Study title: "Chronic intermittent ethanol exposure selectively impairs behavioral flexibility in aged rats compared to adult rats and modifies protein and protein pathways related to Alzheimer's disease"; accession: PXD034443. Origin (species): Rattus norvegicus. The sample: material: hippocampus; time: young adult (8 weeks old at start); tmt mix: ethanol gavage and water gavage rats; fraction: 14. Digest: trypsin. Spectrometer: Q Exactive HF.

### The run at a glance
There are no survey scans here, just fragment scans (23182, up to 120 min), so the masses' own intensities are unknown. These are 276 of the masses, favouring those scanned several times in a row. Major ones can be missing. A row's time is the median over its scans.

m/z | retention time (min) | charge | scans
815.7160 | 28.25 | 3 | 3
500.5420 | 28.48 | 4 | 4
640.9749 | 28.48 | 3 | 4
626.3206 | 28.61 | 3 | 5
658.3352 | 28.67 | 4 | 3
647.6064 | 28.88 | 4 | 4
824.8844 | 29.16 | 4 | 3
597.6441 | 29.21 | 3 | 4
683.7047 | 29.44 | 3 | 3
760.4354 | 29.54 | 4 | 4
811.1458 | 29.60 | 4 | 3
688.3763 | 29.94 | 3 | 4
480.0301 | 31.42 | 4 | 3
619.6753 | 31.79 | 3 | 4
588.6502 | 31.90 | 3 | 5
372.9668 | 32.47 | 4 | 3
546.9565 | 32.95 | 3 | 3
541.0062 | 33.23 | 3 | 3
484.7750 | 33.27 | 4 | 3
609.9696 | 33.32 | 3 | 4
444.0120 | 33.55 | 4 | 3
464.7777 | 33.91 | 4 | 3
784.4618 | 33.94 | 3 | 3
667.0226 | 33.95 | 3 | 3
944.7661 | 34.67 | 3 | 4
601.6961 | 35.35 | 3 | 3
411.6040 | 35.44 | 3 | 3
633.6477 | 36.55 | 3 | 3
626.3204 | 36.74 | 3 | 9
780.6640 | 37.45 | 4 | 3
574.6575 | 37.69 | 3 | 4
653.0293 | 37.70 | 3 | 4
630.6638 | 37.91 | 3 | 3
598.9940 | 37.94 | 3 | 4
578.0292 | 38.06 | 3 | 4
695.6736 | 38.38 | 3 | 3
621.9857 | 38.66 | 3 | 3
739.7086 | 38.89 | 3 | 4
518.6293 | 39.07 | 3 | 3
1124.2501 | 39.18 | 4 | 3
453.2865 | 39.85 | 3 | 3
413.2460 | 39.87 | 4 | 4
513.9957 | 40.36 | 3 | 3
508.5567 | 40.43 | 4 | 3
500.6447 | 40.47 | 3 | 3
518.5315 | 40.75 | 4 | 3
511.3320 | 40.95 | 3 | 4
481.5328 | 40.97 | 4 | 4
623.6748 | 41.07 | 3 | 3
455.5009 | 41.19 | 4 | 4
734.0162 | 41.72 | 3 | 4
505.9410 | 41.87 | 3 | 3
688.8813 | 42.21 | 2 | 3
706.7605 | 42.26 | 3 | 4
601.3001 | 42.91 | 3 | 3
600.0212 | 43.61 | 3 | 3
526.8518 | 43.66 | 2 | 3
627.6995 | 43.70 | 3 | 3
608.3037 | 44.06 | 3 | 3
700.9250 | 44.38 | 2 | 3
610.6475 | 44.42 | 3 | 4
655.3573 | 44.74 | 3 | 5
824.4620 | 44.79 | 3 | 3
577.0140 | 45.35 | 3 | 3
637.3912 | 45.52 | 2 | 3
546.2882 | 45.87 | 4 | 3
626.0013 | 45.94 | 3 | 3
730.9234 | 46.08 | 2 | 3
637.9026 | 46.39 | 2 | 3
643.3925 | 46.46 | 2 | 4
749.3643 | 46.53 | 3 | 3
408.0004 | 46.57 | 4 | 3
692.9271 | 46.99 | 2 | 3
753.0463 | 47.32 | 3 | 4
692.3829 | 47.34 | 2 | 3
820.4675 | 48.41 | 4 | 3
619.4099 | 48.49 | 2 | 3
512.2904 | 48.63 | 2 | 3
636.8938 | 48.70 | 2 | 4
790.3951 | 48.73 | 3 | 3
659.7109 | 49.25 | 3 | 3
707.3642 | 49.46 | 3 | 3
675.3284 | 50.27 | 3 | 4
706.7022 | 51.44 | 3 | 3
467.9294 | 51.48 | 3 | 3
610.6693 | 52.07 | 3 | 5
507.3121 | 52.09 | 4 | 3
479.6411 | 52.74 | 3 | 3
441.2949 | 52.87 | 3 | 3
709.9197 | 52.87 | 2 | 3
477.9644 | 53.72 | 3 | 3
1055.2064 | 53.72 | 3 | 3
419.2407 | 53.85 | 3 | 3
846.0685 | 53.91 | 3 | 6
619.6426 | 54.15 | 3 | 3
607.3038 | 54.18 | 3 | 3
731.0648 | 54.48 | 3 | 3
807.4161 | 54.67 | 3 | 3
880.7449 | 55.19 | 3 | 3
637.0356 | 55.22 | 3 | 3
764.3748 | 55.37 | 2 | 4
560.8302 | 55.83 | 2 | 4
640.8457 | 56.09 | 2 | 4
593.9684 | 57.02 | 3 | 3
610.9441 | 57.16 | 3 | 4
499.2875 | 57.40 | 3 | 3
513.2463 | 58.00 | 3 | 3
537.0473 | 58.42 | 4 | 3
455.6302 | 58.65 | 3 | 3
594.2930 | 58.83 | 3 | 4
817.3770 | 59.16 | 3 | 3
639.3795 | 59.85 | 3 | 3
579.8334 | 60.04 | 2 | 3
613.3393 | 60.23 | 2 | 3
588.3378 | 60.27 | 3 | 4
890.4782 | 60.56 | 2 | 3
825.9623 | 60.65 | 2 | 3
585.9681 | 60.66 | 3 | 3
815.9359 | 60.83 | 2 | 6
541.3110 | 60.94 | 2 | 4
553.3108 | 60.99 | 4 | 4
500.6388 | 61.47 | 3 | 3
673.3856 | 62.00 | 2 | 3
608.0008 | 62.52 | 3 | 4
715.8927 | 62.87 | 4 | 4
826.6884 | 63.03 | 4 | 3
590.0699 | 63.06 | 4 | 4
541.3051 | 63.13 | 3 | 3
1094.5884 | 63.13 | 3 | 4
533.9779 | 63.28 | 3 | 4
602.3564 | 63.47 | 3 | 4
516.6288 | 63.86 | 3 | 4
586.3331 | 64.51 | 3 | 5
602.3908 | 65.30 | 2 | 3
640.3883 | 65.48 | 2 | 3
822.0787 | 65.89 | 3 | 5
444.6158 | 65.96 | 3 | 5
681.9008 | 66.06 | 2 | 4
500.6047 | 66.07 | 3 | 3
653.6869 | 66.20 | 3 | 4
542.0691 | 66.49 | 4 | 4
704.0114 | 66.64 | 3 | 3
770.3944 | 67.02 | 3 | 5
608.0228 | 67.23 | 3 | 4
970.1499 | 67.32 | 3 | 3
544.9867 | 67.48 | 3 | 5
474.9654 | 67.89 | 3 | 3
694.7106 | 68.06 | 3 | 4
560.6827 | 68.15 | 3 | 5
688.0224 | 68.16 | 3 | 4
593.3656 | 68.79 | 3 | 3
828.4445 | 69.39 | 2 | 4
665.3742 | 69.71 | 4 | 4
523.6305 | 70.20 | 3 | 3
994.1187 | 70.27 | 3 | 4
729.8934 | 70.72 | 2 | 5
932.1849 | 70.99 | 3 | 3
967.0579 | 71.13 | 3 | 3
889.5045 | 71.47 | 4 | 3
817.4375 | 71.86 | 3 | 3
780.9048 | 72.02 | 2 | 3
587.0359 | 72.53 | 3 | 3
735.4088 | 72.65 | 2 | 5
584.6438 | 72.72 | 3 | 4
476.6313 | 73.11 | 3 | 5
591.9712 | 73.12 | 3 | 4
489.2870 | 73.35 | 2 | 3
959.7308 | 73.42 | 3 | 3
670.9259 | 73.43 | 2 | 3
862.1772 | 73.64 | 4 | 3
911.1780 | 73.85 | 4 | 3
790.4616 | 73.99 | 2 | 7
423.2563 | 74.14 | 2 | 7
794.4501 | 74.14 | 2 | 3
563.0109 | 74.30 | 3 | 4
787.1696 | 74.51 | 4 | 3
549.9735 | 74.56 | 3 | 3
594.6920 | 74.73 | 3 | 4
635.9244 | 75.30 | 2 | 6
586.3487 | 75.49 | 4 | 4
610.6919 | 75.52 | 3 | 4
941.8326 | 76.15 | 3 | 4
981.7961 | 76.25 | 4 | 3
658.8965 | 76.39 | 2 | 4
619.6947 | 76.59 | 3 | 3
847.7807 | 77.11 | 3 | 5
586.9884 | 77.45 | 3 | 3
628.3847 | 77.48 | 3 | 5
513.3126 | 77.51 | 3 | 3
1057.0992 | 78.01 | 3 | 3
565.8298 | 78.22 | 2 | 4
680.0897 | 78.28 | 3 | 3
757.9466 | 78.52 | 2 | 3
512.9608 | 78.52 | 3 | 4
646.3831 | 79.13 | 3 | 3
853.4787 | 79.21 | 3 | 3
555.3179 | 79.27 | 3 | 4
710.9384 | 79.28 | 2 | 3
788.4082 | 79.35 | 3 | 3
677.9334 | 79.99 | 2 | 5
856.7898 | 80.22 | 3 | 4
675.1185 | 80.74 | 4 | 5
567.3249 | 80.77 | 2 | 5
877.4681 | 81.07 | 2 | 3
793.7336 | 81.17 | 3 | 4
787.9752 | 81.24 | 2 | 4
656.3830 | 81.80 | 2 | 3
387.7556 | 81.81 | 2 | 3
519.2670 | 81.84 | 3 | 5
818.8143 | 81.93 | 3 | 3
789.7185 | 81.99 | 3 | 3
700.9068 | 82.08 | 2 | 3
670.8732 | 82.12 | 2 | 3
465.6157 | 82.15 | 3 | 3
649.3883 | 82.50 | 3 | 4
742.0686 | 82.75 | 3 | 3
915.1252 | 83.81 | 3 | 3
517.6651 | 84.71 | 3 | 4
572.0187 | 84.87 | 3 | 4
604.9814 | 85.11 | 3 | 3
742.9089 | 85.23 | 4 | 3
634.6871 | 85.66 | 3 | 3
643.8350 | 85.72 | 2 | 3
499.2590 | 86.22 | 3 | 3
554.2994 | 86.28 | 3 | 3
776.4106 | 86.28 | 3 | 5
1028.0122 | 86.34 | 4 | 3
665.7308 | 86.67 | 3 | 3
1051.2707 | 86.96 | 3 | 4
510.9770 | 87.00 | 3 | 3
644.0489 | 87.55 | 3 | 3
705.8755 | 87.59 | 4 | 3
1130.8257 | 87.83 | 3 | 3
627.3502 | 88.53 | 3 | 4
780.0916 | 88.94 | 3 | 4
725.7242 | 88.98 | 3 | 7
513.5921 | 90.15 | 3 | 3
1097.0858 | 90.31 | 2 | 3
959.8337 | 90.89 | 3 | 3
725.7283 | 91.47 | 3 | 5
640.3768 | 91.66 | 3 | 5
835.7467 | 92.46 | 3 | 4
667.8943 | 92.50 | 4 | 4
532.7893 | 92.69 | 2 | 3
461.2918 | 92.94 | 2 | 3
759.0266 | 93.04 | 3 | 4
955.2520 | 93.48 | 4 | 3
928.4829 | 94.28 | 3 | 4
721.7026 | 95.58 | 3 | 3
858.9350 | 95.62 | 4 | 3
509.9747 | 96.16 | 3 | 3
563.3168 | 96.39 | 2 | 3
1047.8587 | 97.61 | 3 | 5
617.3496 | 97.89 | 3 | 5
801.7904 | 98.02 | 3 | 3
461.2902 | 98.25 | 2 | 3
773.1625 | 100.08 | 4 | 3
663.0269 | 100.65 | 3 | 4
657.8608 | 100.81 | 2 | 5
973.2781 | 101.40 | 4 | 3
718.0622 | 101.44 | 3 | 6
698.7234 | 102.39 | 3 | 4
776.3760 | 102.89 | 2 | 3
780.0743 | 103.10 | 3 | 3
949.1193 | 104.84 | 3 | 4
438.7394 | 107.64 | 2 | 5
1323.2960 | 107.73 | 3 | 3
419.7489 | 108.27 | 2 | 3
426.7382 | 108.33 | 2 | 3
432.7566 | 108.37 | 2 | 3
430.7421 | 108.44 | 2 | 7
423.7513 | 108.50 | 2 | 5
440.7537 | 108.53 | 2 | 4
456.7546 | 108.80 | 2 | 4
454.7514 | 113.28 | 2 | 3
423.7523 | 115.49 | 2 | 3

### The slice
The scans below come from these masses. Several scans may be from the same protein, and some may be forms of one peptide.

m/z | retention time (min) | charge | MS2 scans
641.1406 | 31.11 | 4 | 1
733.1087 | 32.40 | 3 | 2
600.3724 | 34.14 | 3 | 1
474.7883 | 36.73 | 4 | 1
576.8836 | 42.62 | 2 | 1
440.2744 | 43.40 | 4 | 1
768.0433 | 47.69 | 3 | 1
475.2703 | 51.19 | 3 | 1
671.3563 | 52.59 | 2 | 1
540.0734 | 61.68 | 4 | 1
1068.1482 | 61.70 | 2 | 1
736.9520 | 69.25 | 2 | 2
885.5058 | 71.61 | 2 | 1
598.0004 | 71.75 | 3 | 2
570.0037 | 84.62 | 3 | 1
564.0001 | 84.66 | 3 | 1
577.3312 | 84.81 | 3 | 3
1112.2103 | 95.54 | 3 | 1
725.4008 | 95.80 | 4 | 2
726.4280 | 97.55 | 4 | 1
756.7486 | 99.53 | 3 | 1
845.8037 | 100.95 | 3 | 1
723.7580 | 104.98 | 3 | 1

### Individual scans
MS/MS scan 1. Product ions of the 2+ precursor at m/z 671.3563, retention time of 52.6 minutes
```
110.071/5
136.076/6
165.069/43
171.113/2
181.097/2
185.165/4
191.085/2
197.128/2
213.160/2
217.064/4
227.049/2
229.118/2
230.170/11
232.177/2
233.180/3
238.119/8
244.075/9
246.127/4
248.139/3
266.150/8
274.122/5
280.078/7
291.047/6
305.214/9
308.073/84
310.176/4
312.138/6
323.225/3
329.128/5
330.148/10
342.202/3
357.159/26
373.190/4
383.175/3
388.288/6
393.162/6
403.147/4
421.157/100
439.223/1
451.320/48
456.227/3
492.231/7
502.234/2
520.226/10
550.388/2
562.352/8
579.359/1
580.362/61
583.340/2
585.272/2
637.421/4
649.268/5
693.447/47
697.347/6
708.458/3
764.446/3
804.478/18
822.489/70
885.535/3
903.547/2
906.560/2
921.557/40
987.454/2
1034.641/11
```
Proposed peptides:
- M(ox)C(cam)LVEIEK(tmtpro), probability 0.99
Fragment ions: 421.157 = b3+ | 308.073 = b2+ | 822.489 = y4+ | 580.362 = y2+ | 451.320 = y1+ | 693.447 = y3+ | 921.557 = y5+ | 357.159 = b3-CH4SO+ | 804.478 = y4-H2O+ | 1034.641 = y6+ | 520.226 = b4+ | 244.075 = b2-CH4SO+ | 305.214 = intact tag | 562.352 = y2-H2O+ | 280.078 = a2+ | 492.231 = a4+ | 393.162 = a3+ | 274.122 = internal-C(cam)L | 649.268 = b5+ | 246.127 = internal-C(cam)L-CO | 403.147 = b3-H2O+ | 185.165 = internal-LV-CO | 373.190 = internal-C(cam)LV | 456.227 = b4-CH4SO+ | 342.202 = internal-LVE | 213.160 = internal-LV | 229.118 = internal-VE | 585.272 = b5-CH4SO+ | 903.547 = y5-H2O+ | 502.234 = internal-C(cam)LVE

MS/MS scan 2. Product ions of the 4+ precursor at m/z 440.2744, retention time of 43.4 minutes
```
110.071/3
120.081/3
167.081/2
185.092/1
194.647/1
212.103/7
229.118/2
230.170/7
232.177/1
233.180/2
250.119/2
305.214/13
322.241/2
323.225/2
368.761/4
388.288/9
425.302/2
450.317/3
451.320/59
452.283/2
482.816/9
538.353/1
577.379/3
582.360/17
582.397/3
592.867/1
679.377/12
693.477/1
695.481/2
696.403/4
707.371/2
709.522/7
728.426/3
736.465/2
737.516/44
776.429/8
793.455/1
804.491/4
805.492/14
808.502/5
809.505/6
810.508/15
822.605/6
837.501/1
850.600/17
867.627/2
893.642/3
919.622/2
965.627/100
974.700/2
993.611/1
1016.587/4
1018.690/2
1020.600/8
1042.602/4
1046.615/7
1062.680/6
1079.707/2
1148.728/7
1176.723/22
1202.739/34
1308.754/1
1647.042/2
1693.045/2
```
Proposed peptides:
- (tmtpro)-K(tmtpro)IDPNMK(tmtpro), probability 0.99
Fragment ions: 965.627 = b3+ | 451.320 = y1+ | 737.516 = b1+ | 1176.723 = b5+ | 850.600 = b2+ | 582.360 = y2+ | 305.214 = intact tag | 679.377 = y3-NH3+ | 776.429 = y4-NH3+ | 212.103 = internal-PN | 709.522 = a1+ | 1148.728 = a5+ | 822.605 = a2+ | 1062.680 = b4+ | 696.403 = y3+ | 229.118 = internal-ID | 793.455 = y4+

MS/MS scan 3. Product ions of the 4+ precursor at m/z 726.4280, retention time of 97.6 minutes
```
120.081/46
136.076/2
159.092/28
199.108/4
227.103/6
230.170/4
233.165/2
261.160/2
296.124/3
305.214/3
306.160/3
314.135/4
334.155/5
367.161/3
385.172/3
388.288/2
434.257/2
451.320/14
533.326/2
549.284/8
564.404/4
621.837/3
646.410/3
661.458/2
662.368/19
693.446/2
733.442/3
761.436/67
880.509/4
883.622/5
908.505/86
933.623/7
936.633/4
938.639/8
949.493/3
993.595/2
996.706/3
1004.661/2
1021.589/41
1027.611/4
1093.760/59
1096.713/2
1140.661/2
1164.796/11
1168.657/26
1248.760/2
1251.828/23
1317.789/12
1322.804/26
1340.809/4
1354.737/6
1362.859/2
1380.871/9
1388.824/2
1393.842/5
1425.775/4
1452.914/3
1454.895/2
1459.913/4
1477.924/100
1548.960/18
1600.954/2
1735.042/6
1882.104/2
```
Proposed peptides: unidentified

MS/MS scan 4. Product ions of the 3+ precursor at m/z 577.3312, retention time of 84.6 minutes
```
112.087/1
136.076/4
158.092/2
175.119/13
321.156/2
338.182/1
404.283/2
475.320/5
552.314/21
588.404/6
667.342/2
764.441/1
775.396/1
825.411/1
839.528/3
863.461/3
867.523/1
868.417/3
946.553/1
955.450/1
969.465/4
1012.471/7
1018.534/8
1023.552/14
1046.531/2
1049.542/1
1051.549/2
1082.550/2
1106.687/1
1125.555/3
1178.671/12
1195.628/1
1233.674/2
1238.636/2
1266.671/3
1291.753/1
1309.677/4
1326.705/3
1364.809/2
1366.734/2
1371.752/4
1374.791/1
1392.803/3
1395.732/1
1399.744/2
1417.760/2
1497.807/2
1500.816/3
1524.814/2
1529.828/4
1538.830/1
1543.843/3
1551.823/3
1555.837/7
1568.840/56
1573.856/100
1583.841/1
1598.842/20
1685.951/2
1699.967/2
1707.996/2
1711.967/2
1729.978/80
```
Proposed peptides: no confident match

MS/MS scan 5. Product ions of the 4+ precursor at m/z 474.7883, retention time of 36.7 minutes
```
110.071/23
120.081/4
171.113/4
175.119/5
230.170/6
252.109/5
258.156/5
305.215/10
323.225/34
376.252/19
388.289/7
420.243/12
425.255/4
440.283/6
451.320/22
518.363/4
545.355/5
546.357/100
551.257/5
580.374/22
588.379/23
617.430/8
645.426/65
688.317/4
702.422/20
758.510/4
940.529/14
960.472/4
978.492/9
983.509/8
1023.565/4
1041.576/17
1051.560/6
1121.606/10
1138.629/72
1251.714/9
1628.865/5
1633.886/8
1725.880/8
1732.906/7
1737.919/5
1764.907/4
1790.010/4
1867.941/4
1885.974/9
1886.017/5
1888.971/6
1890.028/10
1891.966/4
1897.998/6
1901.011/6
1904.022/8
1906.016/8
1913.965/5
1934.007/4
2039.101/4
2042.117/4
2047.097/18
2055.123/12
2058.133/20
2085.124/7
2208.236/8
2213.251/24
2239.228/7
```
Proposed peptides:
- (tmtpro)-AVAVLPTTHNHK(tmtpro), probability 0.99
Fragment ions: 546.357 = b3+ | 1138.629 = y7+ | 645.426 = b4+ | 588.379 = y2+ | 110.071 = imm. H | 451.320 = y1+ | 702.422 = y3+ | 376.252 = b1+ | 1041.576 = y6+ | 940.529 = y5+ | 420.243 = y4++ | 1121.606 = y7-NH3+ | 305.215 = intact tag | 1251.714 = y8+ | 617.430 = a4+ | 252.109 = internal-HN | 551.257 = internal-PTTHN | 518.363 = a3+ | 688.317 = internal-PTTHNH | 171.113 = internal-VA | 758.510 = b5+ | 1023.565 = y6-H2O+

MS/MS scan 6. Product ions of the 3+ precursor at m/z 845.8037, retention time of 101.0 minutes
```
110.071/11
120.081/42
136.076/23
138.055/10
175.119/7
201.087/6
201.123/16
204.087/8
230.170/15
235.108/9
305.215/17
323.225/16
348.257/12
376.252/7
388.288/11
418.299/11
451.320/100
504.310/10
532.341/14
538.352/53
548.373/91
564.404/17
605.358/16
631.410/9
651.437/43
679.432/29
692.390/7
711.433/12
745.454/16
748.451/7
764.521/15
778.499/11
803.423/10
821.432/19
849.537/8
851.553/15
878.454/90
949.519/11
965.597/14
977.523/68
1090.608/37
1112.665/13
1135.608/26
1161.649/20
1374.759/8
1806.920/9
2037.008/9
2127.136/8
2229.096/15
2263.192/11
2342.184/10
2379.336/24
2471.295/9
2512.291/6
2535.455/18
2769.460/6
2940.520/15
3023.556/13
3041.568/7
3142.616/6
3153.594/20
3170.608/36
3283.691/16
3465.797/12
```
Proposed peptides:
- (tmtpro)-AGATSEGVLAN(deam)FFNSLLSK(tmtpro), probability 0.95
Fragment ions: 451.320 = y1+ | 878.454 = b7+ | 977.523 = b8+ | 538.352 = y2+ | 651.437 = y3+ | 120.081 = imm. F | 1090.608 = b9+ | 1161.649 = b10+ | 821.432 = b6+ | 305.215 = intact tag | 605.358 = b4+ | 201.123 = internal-SL | 851.553 = y5+ | 764.521 = y4+ | 965.597 = y6+ | 1112.665 = y7+ | 348.257 = a1+ | 803.423 = b6-H2O+ | 504.310 = b3+ | 1374.759 = y9+ | 692.390 = b5+ | 376.252 = b1+

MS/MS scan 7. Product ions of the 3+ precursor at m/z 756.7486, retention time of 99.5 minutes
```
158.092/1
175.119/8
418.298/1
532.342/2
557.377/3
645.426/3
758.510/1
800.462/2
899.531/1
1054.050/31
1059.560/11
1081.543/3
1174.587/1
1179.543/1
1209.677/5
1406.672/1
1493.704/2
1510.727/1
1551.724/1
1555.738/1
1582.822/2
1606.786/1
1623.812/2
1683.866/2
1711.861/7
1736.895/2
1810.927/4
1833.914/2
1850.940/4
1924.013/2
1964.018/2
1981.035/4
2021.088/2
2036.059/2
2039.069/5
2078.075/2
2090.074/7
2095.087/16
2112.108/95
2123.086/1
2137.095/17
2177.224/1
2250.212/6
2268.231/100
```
Proposed peptides:
- (tmtpro)-LNIISNLDC(cam)VNEVIGIR plus a sodium ion in place of a proton (+21.982 Da), site not determined, probability 0.90
Fragment ions: 2268.231 = precursor+ | 1059.560 = y9+ | 175.119 = y1+ | 1711.861 = b12+ | 1209.677 = b8+ | 1850.940 = y16+ | 1981.035 = b15+ | 1810.927 = b13+ | 557.377 = y5+ | 645.426 = b3+ | 1964.018 = b15-NH3+ | 1683.866 = a12+ | 532.342 = b2+ | 1493.704 = y13-NH3+ | 1833.914 = y16-NH3+ | 1924.013 = b14+ | 1582.822 = b11+ | 1736.895 = y15+ | 1623.812 = y14+ | 800.462 = y7+ | 418.298 = b1+ | 158.092 = y1-NH3+ | 1179.543 = y10-NH3+ | 758.510 = b4+ | 1406.672 = y12-NH3+ | 1510.727 = y13+ | 1606.786 = y14-NH3+ | 899.531 = y8+

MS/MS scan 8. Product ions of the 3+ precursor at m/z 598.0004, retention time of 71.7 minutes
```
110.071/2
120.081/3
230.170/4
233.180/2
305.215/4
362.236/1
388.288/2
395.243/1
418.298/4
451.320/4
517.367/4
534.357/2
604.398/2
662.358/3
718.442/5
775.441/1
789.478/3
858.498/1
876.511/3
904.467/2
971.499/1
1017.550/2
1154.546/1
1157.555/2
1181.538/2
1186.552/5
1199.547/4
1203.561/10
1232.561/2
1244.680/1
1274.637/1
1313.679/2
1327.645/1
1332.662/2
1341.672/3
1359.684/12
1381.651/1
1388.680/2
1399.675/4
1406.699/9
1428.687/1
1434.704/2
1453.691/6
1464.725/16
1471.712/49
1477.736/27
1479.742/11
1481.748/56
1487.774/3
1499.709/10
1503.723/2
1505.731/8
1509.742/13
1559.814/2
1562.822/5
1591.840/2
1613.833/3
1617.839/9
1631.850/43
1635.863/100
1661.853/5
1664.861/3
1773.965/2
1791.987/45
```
Proposed peptides:
- (tmtpro)-GWNILTNSEK(tmtpro) plus a sodium ion in place of a proton (+21.982 Da), site not determined, probability 0.40
Fragment ions: 1791.987 = precursor+ | 305.215 = intact tag | 451.320 = y1+ | 1341.672 = b9+ | 662.358 = b3+ | 1017.550 = y6+ | 1313.679 = a9+ | 904.467 = y5+ | 362.236 = b1+ | 775.441 = b4+ | 1244.680 = y8+

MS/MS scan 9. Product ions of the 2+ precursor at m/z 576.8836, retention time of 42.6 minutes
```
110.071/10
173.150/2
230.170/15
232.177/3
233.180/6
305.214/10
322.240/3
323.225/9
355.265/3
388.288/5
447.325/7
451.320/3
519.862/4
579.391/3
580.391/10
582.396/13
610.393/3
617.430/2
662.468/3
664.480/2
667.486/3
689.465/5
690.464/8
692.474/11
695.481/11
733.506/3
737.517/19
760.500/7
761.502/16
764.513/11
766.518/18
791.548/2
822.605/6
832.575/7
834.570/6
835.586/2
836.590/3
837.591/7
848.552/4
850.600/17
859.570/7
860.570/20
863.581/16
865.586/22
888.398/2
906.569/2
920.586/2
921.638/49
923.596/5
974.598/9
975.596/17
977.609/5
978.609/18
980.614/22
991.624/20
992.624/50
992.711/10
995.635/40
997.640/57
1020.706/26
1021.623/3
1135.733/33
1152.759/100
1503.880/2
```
Proposed peptides: no confident match

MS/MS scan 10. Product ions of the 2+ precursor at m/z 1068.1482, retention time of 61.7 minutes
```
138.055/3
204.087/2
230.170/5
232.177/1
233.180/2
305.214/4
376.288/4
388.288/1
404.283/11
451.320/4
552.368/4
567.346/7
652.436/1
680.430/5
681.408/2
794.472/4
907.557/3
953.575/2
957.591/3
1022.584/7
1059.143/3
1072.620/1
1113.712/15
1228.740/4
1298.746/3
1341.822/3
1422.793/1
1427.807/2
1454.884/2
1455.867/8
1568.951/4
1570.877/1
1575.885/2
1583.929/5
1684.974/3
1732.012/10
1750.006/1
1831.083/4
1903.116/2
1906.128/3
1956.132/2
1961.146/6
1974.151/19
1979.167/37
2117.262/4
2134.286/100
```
Proposed peptides:
- (tmtpro)-VYINLDK(tmtpro)ETK(tmtpro), probability 0.99
Fragment ions: 1113.712 = y4+ | 404.283 = b1+ | 1732.012 = y9+ | 1455.867 = y7+ | 1022.584 = b6+ | 567.346 = b2+ | 1583.929 = b8+ | 680.430 = b3+ | 305.214 = intact tag | 1228.740 = y5+ | 794.472 = b4+ | 1568.951 = y8+ | 451.320 = y1+ | 376.288 = a1+ | 552.368 = y2+ | 1059.143 = precursor-H2O++ | 1341.822 = y6+ | 1684.974 = b9+ | 907.557 = b5+ | 681.408 = y3+ | 1454.884 = b7+ | 652.436 = a3+

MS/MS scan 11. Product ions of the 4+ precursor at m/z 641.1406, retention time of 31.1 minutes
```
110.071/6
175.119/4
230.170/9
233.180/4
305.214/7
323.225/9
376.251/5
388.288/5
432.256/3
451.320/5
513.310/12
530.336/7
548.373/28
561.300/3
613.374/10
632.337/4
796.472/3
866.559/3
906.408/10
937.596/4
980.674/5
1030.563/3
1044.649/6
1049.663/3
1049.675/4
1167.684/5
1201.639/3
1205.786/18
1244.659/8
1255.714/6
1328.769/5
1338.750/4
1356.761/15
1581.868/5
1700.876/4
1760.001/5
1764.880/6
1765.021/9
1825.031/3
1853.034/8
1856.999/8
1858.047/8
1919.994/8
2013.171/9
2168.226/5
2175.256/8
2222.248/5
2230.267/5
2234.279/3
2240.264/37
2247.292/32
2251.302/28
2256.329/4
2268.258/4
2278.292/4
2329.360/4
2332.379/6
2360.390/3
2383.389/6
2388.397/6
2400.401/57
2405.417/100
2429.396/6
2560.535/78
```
Proposed peptides:
- (tmtpro)-K(tmtpro)EASSGSTPQK(tmtpro)PK(tmtpro), probability 0.99
Fragment ions: 548.373 = y2+ | 1205.786 = y5+ | 1356.761 = b8+ | 513.310 = y9+++ | 305.214 = intact tag | 1255.714 = b7+ | 1581.868 = b10+ | 980.674 = y3+ | 1328.769 = a8+ | 451.320 = y1+ | 1338.750 = b8-H2O+ | 937.596 = b3+ | 866.559 = b2+ | 1825.031 = y12+

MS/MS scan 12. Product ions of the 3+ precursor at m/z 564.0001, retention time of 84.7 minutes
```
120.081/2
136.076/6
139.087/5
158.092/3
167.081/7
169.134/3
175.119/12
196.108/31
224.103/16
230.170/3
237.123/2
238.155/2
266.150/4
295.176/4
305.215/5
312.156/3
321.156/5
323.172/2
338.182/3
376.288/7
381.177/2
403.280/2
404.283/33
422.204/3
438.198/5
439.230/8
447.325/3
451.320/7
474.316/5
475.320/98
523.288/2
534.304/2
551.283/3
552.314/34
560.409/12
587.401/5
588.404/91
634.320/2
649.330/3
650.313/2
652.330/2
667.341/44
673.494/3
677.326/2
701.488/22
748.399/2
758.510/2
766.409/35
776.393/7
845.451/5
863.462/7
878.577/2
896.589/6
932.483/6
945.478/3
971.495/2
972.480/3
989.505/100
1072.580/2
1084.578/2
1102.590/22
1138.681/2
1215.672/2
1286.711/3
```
Proposed peptides:
- (tmtpro)-VALIGS(-h2o)PVDLTYR, probability 0.90
Fragment ions: 989.505 = y9+ | 475.320 = b2+ | 588.404 = b3+ | 667.341 = y5+ | 766.409 = y6+ | 552.314 = y4+ | 404.283 = b1+ | 1102.590 = y10+ | 701.488 = b4+ | 224.103 = internal-GS(-h2o)P | 560.409 = a3+ | 175.119 = y1+ | 439.230 = y3+ | 167.081 = internal-S(-h2o)P | 863.462 = y7+ | 376.288 = a1+ | 932.483 = y8+ | 136.076 = imm. Y | 139.087 = internal-S(-h2o)P-CO | 321.156 = y2-NH3+ | 305.215 = intact tag | 845.451 = y7-H2O+ | 266.150 = internal-S(-h2o)PV | 338.182 = y2+ | 447.325 = a2+ | 1286.711 = y12+ | 422.204 = y3-NH3+ | 649.330 = y5-H2O+ | 972.480 = y9-NH3+ | 673.494 = a4+ | 312.156 = internal-PVD | 158.092 = y1-NH3+ | 1215.672 = y11+ | 971.495 = y9-H2O+ | 1084.578 = y10-H2O+ | 1138.681 = b9+ | 323.172 = internal-GS(-h2o)PV | 748.399 = y6-H2O+ | 534.304 = y4-H2O+ | 650.313 = y5-NH3+ | 381.177 = internal-S(-h2o)PVD | 758.510 = b5+

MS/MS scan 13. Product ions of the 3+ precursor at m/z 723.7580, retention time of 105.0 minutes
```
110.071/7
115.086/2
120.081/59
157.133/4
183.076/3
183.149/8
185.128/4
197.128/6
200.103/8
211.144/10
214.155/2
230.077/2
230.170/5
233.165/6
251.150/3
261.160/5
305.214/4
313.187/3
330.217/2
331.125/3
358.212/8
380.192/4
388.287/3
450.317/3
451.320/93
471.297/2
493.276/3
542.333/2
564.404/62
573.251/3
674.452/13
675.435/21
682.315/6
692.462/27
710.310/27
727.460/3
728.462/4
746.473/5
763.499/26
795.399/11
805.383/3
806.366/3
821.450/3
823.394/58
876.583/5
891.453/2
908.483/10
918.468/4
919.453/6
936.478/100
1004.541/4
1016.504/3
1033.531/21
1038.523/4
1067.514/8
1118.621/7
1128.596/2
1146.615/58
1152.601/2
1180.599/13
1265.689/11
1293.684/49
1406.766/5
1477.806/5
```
Proposed peptides:
- DNTIEHLLPLFLAQLK(tmtpro), probability 0.99
Fragment ions: 936.478 = b8+ | 451.320 = y1+ | 564.404 = y2+ | 120.081 = imm. F | 1146.615 = b10+ | 823.394 = b7+ | 1293.684 = b11+ | 692.462 = y3+ | 710.310 = b6+ | 763.499 = y4+ | 1033.531 = b9+ | 675.435 = y3-NH3+ | 674.452 = y3-H2O+ | 1265.689 = a11+ | 795.399 = a7+ | 211.144 = internal-LP | 908.483 = a8+ | 200.103 = internal-AQ | 183.149 = internal-LP-CO | 358.212 = internal-PLF | 110.071 = imm. H | 1118.621 = a10+ | 682.315 = a6+ | 919.453 = b8-NH3+ | 233.165 = internal-LF-CO | 746.473 = y4-NH3+ | 261.160 = internal-LF | 1406.766 = b12+ | 876.583 = y5+ | 1477.806 = b13+ | 918.468 = b8-H2O+ | 185.128 = internal-LA | 305.214 = intact tag | 380.192 = internal-IEH | 157.133 = internal-LA-CO | 806.366 = b7-NH3+ | 493.276 = internal-IEHL | 313.187 = internal-LAQ | 805.383 = b7-H2O+ | 573.251 = b5+ | 1016.504 = b9-NH3+ | 251.150 = internal-HL | 331.125 = b3+ | 471.297 = internal-LPLF | 542.333 = internal-PLFLA | 1128.596 = b10-H2O+ | 230.077 = b2+

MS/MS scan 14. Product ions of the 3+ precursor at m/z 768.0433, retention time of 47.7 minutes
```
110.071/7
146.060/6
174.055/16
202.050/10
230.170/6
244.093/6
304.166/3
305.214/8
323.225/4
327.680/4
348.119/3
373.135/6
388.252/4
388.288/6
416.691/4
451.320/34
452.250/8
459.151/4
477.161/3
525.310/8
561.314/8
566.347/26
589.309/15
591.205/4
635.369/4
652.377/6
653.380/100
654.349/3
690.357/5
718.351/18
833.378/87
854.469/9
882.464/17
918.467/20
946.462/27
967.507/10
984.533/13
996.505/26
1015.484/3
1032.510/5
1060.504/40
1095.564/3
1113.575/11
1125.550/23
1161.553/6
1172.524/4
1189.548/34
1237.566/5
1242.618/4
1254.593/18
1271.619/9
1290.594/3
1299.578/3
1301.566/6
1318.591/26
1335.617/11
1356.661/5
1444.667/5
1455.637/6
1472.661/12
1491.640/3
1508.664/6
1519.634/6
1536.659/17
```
Proposed peptides:
- (tmtpro)-M(ox)HEDINEEW(diox)ISDK(tmtpro), probability 0.90
Fragment ions: 653.380 = y3+ | 833.378 = b4+ | 1060.504 = b6+ | 1189.548 = b7+ | 451.320 = y1+ | 946.462 = b5+ | 1318.591 = b8+ | 566.347 = y2+ | 996.505 = b6-CH4SO+ | 1125.550 = b7-CH4SO+ | 918.467 = a5+ | 718.351 = b3+ | 1254.593 = b8-CH4SO+ | 1536.659 = b9+ | 882.464 = b5-CH4SO+ | 589.309 = b2+ | 984.533 = y5+ | 1472.661 = b9-CH4SO+ | 1113.575 = y6+ | 967.507 = y5-NH3+ | 452.250 = b1+ | 561.314 = a2+ | 305.214 = intact tag | 525.310 = b2-CH4SO+ | 110.071 = imm. H | 1301.566 = b8-NH3+ | 244.093 = internal-NE | 1161.553 = a7+ | 1508.664 = a9+ | 1519.634 = b9-NH3+ | 373.135 = internal-NEE | 690.357 = a3+ | 1032.510 = a6+ | 1356.661 = y8+ | 1242.618 = y7+ | 635.369 = y3-H2O+ | 459.151 = internal-EEW(diox)-H2O | 591.205 = internal-NEEW(diox) | 1172.524 = b7-NH3+ | 348.119 = internal-EW(diox) | 1095.564 = y6-H2O+ | 1290.594 = a8+ | 654.349 = b3-CH4SO+ | 477.161 = internal-EEW(diox)

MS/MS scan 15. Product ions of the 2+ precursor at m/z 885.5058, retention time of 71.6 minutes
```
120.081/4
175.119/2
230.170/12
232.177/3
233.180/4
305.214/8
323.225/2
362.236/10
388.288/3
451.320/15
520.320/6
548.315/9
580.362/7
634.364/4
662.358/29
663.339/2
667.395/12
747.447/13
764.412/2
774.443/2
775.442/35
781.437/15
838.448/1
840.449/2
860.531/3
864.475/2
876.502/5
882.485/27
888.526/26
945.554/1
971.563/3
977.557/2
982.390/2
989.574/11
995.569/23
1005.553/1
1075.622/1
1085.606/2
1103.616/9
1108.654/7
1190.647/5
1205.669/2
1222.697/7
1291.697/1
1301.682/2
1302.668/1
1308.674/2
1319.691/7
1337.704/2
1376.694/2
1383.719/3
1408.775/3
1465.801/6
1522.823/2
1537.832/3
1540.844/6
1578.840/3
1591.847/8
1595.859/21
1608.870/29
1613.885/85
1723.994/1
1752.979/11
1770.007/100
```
Proposed peptides:
- (tmtpro)-GWNILTNSEK(tmtpro), probability 0.99
Fragment ions: 1770.007 = precursor+ | 775.442 = b4+ | 662.358 = b3+ | 882.485 = y5+ | 888.526 = b5+ | 995.569 = y6+ | 451.320 = y1+ | 781.437 = y4+ | 747.447 = a4+ | 667.395 = y3+ | 989.574 = b6+ | 362.236 = b1+ | 548.315 = b2+ | 1103.616 = b7+ | 305.214 = intact tag | 1319.691 = b9+ | 1222.697 = y8+ | 1108.654 = y7+ | 580.362 = y2+ | 520.320 = a2+ | 1190.647 = b8+ | 876.502 = precursor-H2O++ | 634.364 = a3+ | 1408.775 = y9+ | 860.531 = a5+ | 971.563 = b6-H2O+ | 1085.606 = b7-H2O+ | 764.412 = y4-NH3+ | 1301.682 = b9-H2O+ | 864.475 = y5-H2O+ | 1205.669 = y8-NH3+ | 977.557 = y6-H2O+ | 1075.622 = a7+ | 1302.668 = b9-NH3+ | 1291.697 = a9+

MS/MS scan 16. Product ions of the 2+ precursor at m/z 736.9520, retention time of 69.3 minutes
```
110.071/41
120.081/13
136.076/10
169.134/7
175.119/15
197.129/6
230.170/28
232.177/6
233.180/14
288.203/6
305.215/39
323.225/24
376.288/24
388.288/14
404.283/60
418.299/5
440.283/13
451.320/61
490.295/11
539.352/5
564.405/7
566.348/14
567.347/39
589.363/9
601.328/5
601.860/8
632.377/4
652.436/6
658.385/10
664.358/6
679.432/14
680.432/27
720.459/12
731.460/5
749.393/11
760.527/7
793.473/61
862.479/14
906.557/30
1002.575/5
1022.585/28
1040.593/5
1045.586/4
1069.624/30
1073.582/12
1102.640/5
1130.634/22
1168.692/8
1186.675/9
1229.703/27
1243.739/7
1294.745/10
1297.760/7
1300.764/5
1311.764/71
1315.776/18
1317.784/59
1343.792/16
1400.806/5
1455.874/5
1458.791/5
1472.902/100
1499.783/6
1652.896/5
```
Compared with scan 10, this peptide measures about 662.39 Da lighter. The peaks in common include that scan's b1+, b2+, b3+, b6+ and y1+. Shifted by that mass: that scan's y5+ to 566.348 (y2+ here), y6+ to 679.432 (y3+ here), y7+ to 793.473 (y4+ here), y8+ to 906.557 (y5+ here), y9+ to 1069.624 (y6+ here).
Proposed peptides:
- (tmtpro)-VYINLDK(tmtpro), probability 0.99
Fragment ions: 1472.902 = precursor+ | 451.320 = y1+ | 793.473 = y4+ | 404.283 = b1+ | 567.347 = b2+ | 305.215 = intact tag | 906.557 = y5+ | 1069.624 = y6+ | 1022.585 = b6+ | 680.432 = b3+ | 376.288 = a1+ | 566.348 = y2+ | 679.432 = y3+ | 136.076 = imm. Y | 652.436 = a3+ | 539.352 = a2+

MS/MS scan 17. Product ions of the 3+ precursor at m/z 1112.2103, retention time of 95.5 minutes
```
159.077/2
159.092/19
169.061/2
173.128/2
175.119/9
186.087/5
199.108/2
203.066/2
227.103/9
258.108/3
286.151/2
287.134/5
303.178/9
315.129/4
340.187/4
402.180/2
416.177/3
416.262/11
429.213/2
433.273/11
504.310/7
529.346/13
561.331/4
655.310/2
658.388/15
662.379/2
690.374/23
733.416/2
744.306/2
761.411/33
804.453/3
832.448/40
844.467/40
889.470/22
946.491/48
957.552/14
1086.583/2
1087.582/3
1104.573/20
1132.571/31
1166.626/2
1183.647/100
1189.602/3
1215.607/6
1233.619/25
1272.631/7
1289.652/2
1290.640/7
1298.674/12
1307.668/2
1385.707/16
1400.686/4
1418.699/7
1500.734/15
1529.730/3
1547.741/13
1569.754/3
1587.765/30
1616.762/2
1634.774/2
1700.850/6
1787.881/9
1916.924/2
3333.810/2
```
Proposed peptides:
- (tmtpro)-QAGEAAGGWTGQESLSDSDPEIWELLQR, probability 0.99
Fragment ions: 1183.647 = y9+ | 946.491 = b8+ | 844.467 = y6+ | 832.448 = b6+ | 761.411 = b5+ | 1132.571 = b9+ | 1587.765 = y13+ | 1233.619 = b10+ | 690.374 = b4+ | 889.470 = b7+ | 1104.573 = a9+ | 159.092 = imm. W | 1385.707 = y11+ | 1500.734 = y12+ | 658.388 = y5+ | 957.552 = y7+ | 1547.741 = b13+ | 529.346 = y4+ | 1298.674 = y10+ | 433.273 = b1+ | 416.262 = y3+ | 175.119 = y1+ | 227.103 = internal-PE | 303.178 = y2+ | 1787.881 = y15+ | 1290.640 = b11+ | 504.310 = b2+ | 1272.631 = b11-H2O+ | 1418.699 = b12+ | 1700.850 = y14+ | 1215.607 = b10-H2O+ | 287.134 = internal-TGQ | 186.087 = internal-GQ | 340.187 = internal-PEI | 315.129 = internal-GQE | 561.331 = b3+ | 1400.686 = b12-H2O+ | 258.108 = internal-QE | 416.177 = internal-TGQE | 1529.730 = b13-H2O+ | 1569.754 = y13-H2O+ | 804.453 = a6+ | 1616.762 = b14-H2O+ | 1916.924 = y16+ | 662.379 = a4+ | 655.310 = internal-PEIWE | 1634.774 = b14+ | 1166.626 = y9-NH3+ | 199.108 = internal-PE-CO | 733.416 = a5+ | 429.213 = internal-EIW | 402.180 = internal-GGWT | 159.077 = internal-TG | 286.151 = y2-NH3+ | 203.066 = internal-SD

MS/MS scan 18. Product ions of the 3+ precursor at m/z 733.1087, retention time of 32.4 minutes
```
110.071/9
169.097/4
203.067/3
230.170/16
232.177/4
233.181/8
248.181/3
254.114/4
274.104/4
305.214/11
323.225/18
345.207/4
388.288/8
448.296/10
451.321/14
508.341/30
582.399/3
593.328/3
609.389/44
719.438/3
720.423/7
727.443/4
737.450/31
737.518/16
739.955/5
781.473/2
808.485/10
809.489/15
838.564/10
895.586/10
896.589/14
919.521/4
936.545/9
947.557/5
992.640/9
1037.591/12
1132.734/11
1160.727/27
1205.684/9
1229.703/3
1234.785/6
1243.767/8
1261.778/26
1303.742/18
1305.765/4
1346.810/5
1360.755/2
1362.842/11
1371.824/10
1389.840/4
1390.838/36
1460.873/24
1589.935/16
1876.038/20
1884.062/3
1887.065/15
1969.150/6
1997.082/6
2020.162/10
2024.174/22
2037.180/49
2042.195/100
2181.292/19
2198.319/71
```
Proposed peptides:
- (tmtpro)-K(tmtpro)TGPPATQAQTGK(tmtpro), probability 0.99
Fragment ions: 609.389 = y3+ | 737.450 = y4+ | 508.341 = y2+ | 1160.727 = b6+ | 1261.778 = b7+ | 1460.873 = b9+ | 737.518 = b1+ | 451.321 = y1+ | 1037.591 = y7+ | 1132.734 = a6+ | 305.214 = intact tag | 808.485 = y5+ | 1371.824 = b8-H2O+ | 448.296 = b3++ | 838.564 = b2+ | 895.586 = b3+ | 936.545 = y6+ | 992.640 = b4+ | 1205.684 = y9+ | 1243.767 = b7-H2O+ | 720.423 = y4-NH3+ | 919.521 = y6-NH3+ | 1389.840 = b8+ | 719.438 = y4-H2O+

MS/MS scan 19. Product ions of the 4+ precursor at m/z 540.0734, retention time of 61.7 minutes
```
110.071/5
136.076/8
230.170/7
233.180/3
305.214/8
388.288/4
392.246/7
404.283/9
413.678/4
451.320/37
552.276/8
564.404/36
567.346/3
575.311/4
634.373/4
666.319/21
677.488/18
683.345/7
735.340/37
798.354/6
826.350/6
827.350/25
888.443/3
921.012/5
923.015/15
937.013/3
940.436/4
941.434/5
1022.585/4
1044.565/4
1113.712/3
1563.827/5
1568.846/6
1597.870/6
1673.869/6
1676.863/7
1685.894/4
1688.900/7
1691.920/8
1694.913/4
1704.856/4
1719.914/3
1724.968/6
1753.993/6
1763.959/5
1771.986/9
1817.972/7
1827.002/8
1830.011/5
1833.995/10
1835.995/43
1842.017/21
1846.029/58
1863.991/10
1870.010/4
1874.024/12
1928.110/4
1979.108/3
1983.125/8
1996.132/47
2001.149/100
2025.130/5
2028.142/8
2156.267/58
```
Proposed peptides: unassigned

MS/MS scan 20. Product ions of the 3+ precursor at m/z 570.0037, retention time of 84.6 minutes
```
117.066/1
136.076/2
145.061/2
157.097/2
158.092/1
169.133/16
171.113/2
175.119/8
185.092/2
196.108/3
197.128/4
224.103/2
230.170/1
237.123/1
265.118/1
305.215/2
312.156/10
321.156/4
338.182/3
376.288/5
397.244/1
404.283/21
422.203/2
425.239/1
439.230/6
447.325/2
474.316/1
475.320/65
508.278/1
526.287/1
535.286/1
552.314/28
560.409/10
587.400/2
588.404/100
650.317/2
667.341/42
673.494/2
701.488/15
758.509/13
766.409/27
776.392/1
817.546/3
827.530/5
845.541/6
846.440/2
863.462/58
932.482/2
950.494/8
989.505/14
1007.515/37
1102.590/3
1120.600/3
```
Against scan 12, the neutral mass is about 18.01 Da heavier. Recurring here: scan 12's b5+, y1+, y2+, y3+, y4+, y5+, y6+ and y7+. Moved by the same mass: scan 12's y8+ to 950.494, y9+ to 1007.515, y10+ to 1120.600.
Proposed peptides:
- (tmtpro)-VALIGSPVDLTYR, probability 0.99
Fragment ions: 588.404 = b3+ | 475.320 = b2+ | 863.462 = y7+ | 667.341 = y5+ | 1007.515 = y9+ | 552.314 = y4+ | 766.409 = y6+ | 404.283 = b1+ | 169.133 = internal-PV-CO | 701.488 = b4+ | 989.505 = y9-H2O+ | 758.509 = b5+ | 312.156 = internal-PVD | 560.409 = a3+ | 950.494 = y8+ | 175.119 = y1+ | 439.230 = y3+ | 845.541 = b6+ | 376.288 = a1+ | 827.530 = b6-H2O+ | 197.128 = internal-PV | 321.156 = y2-NH3+ | 1102.590 = y10-H2O+ | 1120.600 = y10+ | 338.182 = y2+ | 817.546 = a6+ | 422.203 = y3-NH3+ | 650.317 = y5-NH3+ | 447.325 = a2+ | 846.440 = y7-NH3+ | 171.113 = internal-IG | 305.215 = intact tag | 673.494 = a4+ | 932.482 = y8-H2O+ | 145.061 = internal-GS | 157.097 = internal-SP-CO | 136.076 = imm. Y | 185.092 = internal-SP | 425.239 = internal-PVDL | 237.123 = internal-TY-CO | 158.092 = y1-NH3+ | 117.066 = internal-GS-CO | 535.286 = y4-NH3+ | 265.118 = internal-TY | 526.287 = internal-PVDLT

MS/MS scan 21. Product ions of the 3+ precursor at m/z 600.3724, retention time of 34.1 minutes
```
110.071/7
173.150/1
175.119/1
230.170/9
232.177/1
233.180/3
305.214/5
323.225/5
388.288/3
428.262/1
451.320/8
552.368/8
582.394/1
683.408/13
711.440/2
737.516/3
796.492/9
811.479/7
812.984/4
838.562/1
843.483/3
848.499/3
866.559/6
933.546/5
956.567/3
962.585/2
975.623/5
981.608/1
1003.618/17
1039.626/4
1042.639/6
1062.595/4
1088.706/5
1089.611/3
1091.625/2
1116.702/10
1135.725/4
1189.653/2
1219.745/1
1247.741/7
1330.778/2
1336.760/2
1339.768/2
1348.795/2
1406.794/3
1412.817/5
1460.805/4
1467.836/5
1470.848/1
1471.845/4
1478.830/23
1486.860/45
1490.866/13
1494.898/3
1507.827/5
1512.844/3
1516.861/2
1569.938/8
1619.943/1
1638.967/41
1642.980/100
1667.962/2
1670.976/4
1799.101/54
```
Proposed peptides:
- (tmtpro)-K(tmtpro)EHLMTK(tmtpro), probability 0.99
Fragment ions: 1799.101 = precursor+ | 1003.618 = b3+ | 683.408 = y3+ | 1116.702 = b4+ | 796.492 = y4+ | 552.368 = y2+ | 451.320 = y1+ | 110.071 = imm. H | 1247.741 = b5+ | 866.559 = b2+ | 305.214 = intact tag | 933.546 = y5+ | 975.623 = a3+ | 1088.706 = a4+ | 1062.595 = y6+ | 737.516 = b1+ | 1330.778 = b6-H2O+ | 1348.795 = b6+ | 838.562 = a2+ | 1219.745 = a5+

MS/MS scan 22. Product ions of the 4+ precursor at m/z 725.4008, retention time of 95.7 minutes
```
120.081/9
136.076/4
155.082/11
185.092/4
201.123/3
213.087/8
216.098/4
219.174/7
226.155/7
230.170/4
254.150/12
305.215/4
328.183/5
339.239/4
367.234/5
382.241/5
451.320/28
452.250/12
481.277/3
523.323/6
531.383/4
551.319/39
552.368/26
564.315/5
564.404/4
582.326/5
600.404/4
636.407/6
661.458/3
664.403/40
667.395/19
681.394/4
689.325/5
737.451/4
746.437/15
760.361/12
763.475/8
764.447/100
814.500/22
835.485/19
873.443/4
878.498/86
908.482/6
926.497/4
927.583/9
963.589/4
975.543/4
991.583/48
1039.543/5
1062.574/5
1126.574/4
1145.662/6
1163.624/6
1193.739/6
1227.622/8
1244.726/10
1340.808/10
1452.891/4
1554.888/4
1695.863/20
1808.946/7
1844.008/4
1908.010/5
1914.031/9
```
Proposed peptides:
- (tmtpro)-M(ox)VLVDLPGVINTVTSGM(ox)APDTK(tmtpro), probability 0.99
Fragment ions: 764.447 = y4+ | 878.498 = b5+ | 991.583 = b6+ | 664.403 = b3+ | 551.319 = b2+ | 451.320 = y1+ | 552.368 = y2+ | 814.500 = b5-CH4SO+ | 667.395 = y3+ | 835.485 = y5+ | 746.437 = y4-H2O+ | 254.150 = internal-PGV | 452.250 = b1+ | 155.082 = internal-PG | 1244.726 = b9+ | 927.583 = b6-CH4SO+ | 763.475 = b4+ | 1227.622 = y9+ | 213.087 = internal-PD | 1145.662 = b8+ | 1163.624 = y9-CH4SO+ | 636.407 = a3+ | 523.323 = a2+ | 1908.010 = y16+ | 582.326 = internal-PGVINT | 367.234 = internal-LPGV | 1039.543 = y7+ | 1062.574 = y8-CH4SO+ | 1554.888 = b12-H2O+ | 305.215 = intact tag | 1126.574 = y8+ | 216.098 = internal-NT | 1844.008 = y16-CH4SO+ | 185.092 = internal-PD-CO | 600.404 = b3-CH4SO+ | 975.543 = y7-CH4SO+ | 963.589 = a6+ | 201.123 = internal-TV | 481.277 = internal-PGVIN

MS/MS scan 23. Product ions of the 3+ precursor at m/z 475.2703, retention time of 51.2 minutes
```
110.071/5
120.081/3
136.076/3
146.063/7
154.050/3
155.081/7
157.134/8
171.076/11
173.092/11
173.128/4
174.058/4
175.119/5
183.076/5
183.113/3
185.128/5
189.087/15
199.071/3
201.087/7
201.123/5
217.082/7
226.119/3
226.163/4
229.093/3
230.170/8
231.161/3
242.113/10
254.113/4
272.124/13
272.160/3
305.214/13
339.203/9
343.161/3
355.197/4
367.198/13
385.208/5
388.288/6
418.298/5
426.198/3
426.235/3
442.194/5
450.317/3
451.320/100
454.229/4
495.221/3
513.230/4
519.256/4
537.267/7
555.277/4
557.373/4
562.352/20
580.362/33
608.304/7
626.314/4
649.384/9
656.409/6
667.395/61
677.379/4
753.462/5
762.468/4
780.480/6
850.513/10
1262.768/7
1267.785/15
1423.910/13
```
Proposed peptides:
- EAALSTALSEK(tmtpro), probability 0.99
Fragment ions: 451.320 = y1+ | 667.395 = y3+ | 580.362 = y2+ | 562.352 = y2-H2O+ | 189.087 = internal-ST | 305.214 = intact tag | 272.124 = b3+ | 367.198 = b4-H2O+ | 173.092 = a2+ | 171.076 = internal-ST-H2O | 649.384 = y3-H2O+ | 157.134 = internal-AL-CO | 217.082 = internal-SE | 201.087 = b2+ | 780.480 = y4+ | 385.208 = b4+ | 201.123 = internal-LS | 183.076 = b2-H2O+ | 185.128 = internal-AL | 626.314 = b7-H2O+ | 254.113 = b3-H2O+ | 555.277 = b6-H2O+ | 454.229 = b5-H2O+ | 226.163 = y1++ | 762.468 = y4-H2O+ | 173.128 = internal-LS-CO | 199.071 = internal-SE-H2O | 272.160 = internal-ALS | 183.113 = internal-LS-H2O

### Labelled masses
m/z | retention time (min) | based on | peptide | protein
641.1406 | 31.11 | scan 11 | (tmtpro)-K(tmtpro)EASSGSTPQK(tmtpro)PK(tmtpro) | Treacher Collins Franceschetti syndrome 1, homolog (Predicted), isoform CRA_a (A6IXE0)
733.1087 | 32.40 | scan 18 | (tmtpro)-K(tmtpro)TGPPATQAQTGK(tmtpro) | Treacher Collins Franceschetti syndrome 1, homolog (Predicted), isoform CRA_a (A6IXE0)
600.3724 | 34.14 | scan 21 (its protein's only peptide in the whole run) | (tmtpro)-K(tmtpro)EHLMTK(tmtpro) | Hsd11b1 (rests on one peptide)
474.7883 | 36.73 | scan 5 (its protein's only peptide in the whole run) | (tmtpro)-AVAVLPTTHNHK(tmtpro) | Abl2 (rests on one peptide)
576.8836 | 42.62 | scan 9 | no label | -
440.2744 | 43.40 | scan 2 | (tmtpro)-K(tmtpro)IDPNMK(tmtpro) | Dync1li1
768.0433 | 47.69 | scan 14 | (tmtpro)-M(ox)HEDINEEW(diox)ISDK(tmtpro) | Ndufs1
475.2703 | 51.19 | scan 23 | EAALSTALSEK(tmtpro) | Lmna
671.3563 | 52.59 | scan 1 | M(ox)C(cam)LVEIEK(tmtpro) | Ndufs1
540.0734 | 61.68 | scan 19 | no label | -
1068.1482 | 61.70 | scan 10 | (tmtpro)-VYINLDK(tmtpro)ETK(tmtpro) | Ndufs6-ps1
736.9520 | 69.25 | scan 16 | (tmtpro)-VYINLDK(tmtpro) | Ndufs6-ps1
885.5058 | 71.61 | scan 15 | (tmtpro)-GWNILTNSEK(tmtpro) | Ndufs1
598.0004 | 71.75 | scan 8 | (tmtpro)-GWNILTNSEK(tmtpro), carrying a sodium ion in place of a proton (+21.982 Da) at an undetermined site (only a guess) | Ndufs1, if the peptide is right
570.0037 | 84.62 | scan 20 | (tmtpro)-VALIGSPVDLTYR | Ndufs1
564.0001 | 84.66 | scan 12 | (tmtpro)-VALIGS(-h2o)PVDLTYR | Ndufs1
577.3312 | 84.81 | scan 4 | no label | -
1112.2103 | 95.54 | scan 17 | (tmtpro)-QAGEAAGGWTGQESLSDSDPEIWELLQR | Shmt2
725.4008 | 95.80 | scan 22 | (tmtpro)-M(ox)VLVDLPGVINTVTSGM(ox)APDTK(tmtpro) | Opa1
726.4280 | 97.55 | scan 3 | no label | -
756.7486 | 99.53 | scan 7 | (tmtpro)-LNIISNLDC(cam)VNEVIGIR with a sodium ion in place of a proton (+21.982 Da); the site is not settled | Ppp2r1a
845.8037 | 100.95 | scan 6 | (tmtpro)-AGATSEGVLAN(deam)FFNSLLSK(tmtpro) | Dync1li1
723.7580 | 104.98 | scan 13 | DNTIEHLLPLFLAQLK(tmtpro) | Ppp2r1a

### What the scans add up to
- Scans 1, 12, 14, 15 and 20: 4 peptides of NADH-ubiquinone oxidoreductase 75 kDa subunit, mitochondrial (Ndufs1, Q66HF1). These scans cover residues 77-84, 99-108, 277-289 and 429-441 of its 727 residues. Scan 8 may belong here too.
- Scans 2 and 6: 2 peptides of Cytoplasmic dynein 1 light intermediate chain 1 (Dync1li1, Q9QXU8). These scans cover residues 429-454 of its 523 residues.
- Scans 7 and 13: 2 peptides of Protein phosphatase 2 scaffold subunit A alpha (Ppp2r1a, A0ABK0M661). These scans cover residues 359-374 and 382-398 of its 593 residues.
- Scans 10 and 16: 2 peptides of NADH dehydrogenase [ubiquinone] iron-sulfur protein 6, mitochondrial (Ndufs6-ps1, A0ABK0L3Q3). These scans cover residues 89-98 of its 114 residues.
- Scans 11 and 18: 2 peptides of Treacher Collins Franceschetti syndrome 1, homolog (Predicted), isoform CRA_a (Tcof1_predicted, A6IXE0). These scans cover residues 804-816 and 1144-1156 of its 1395 residues.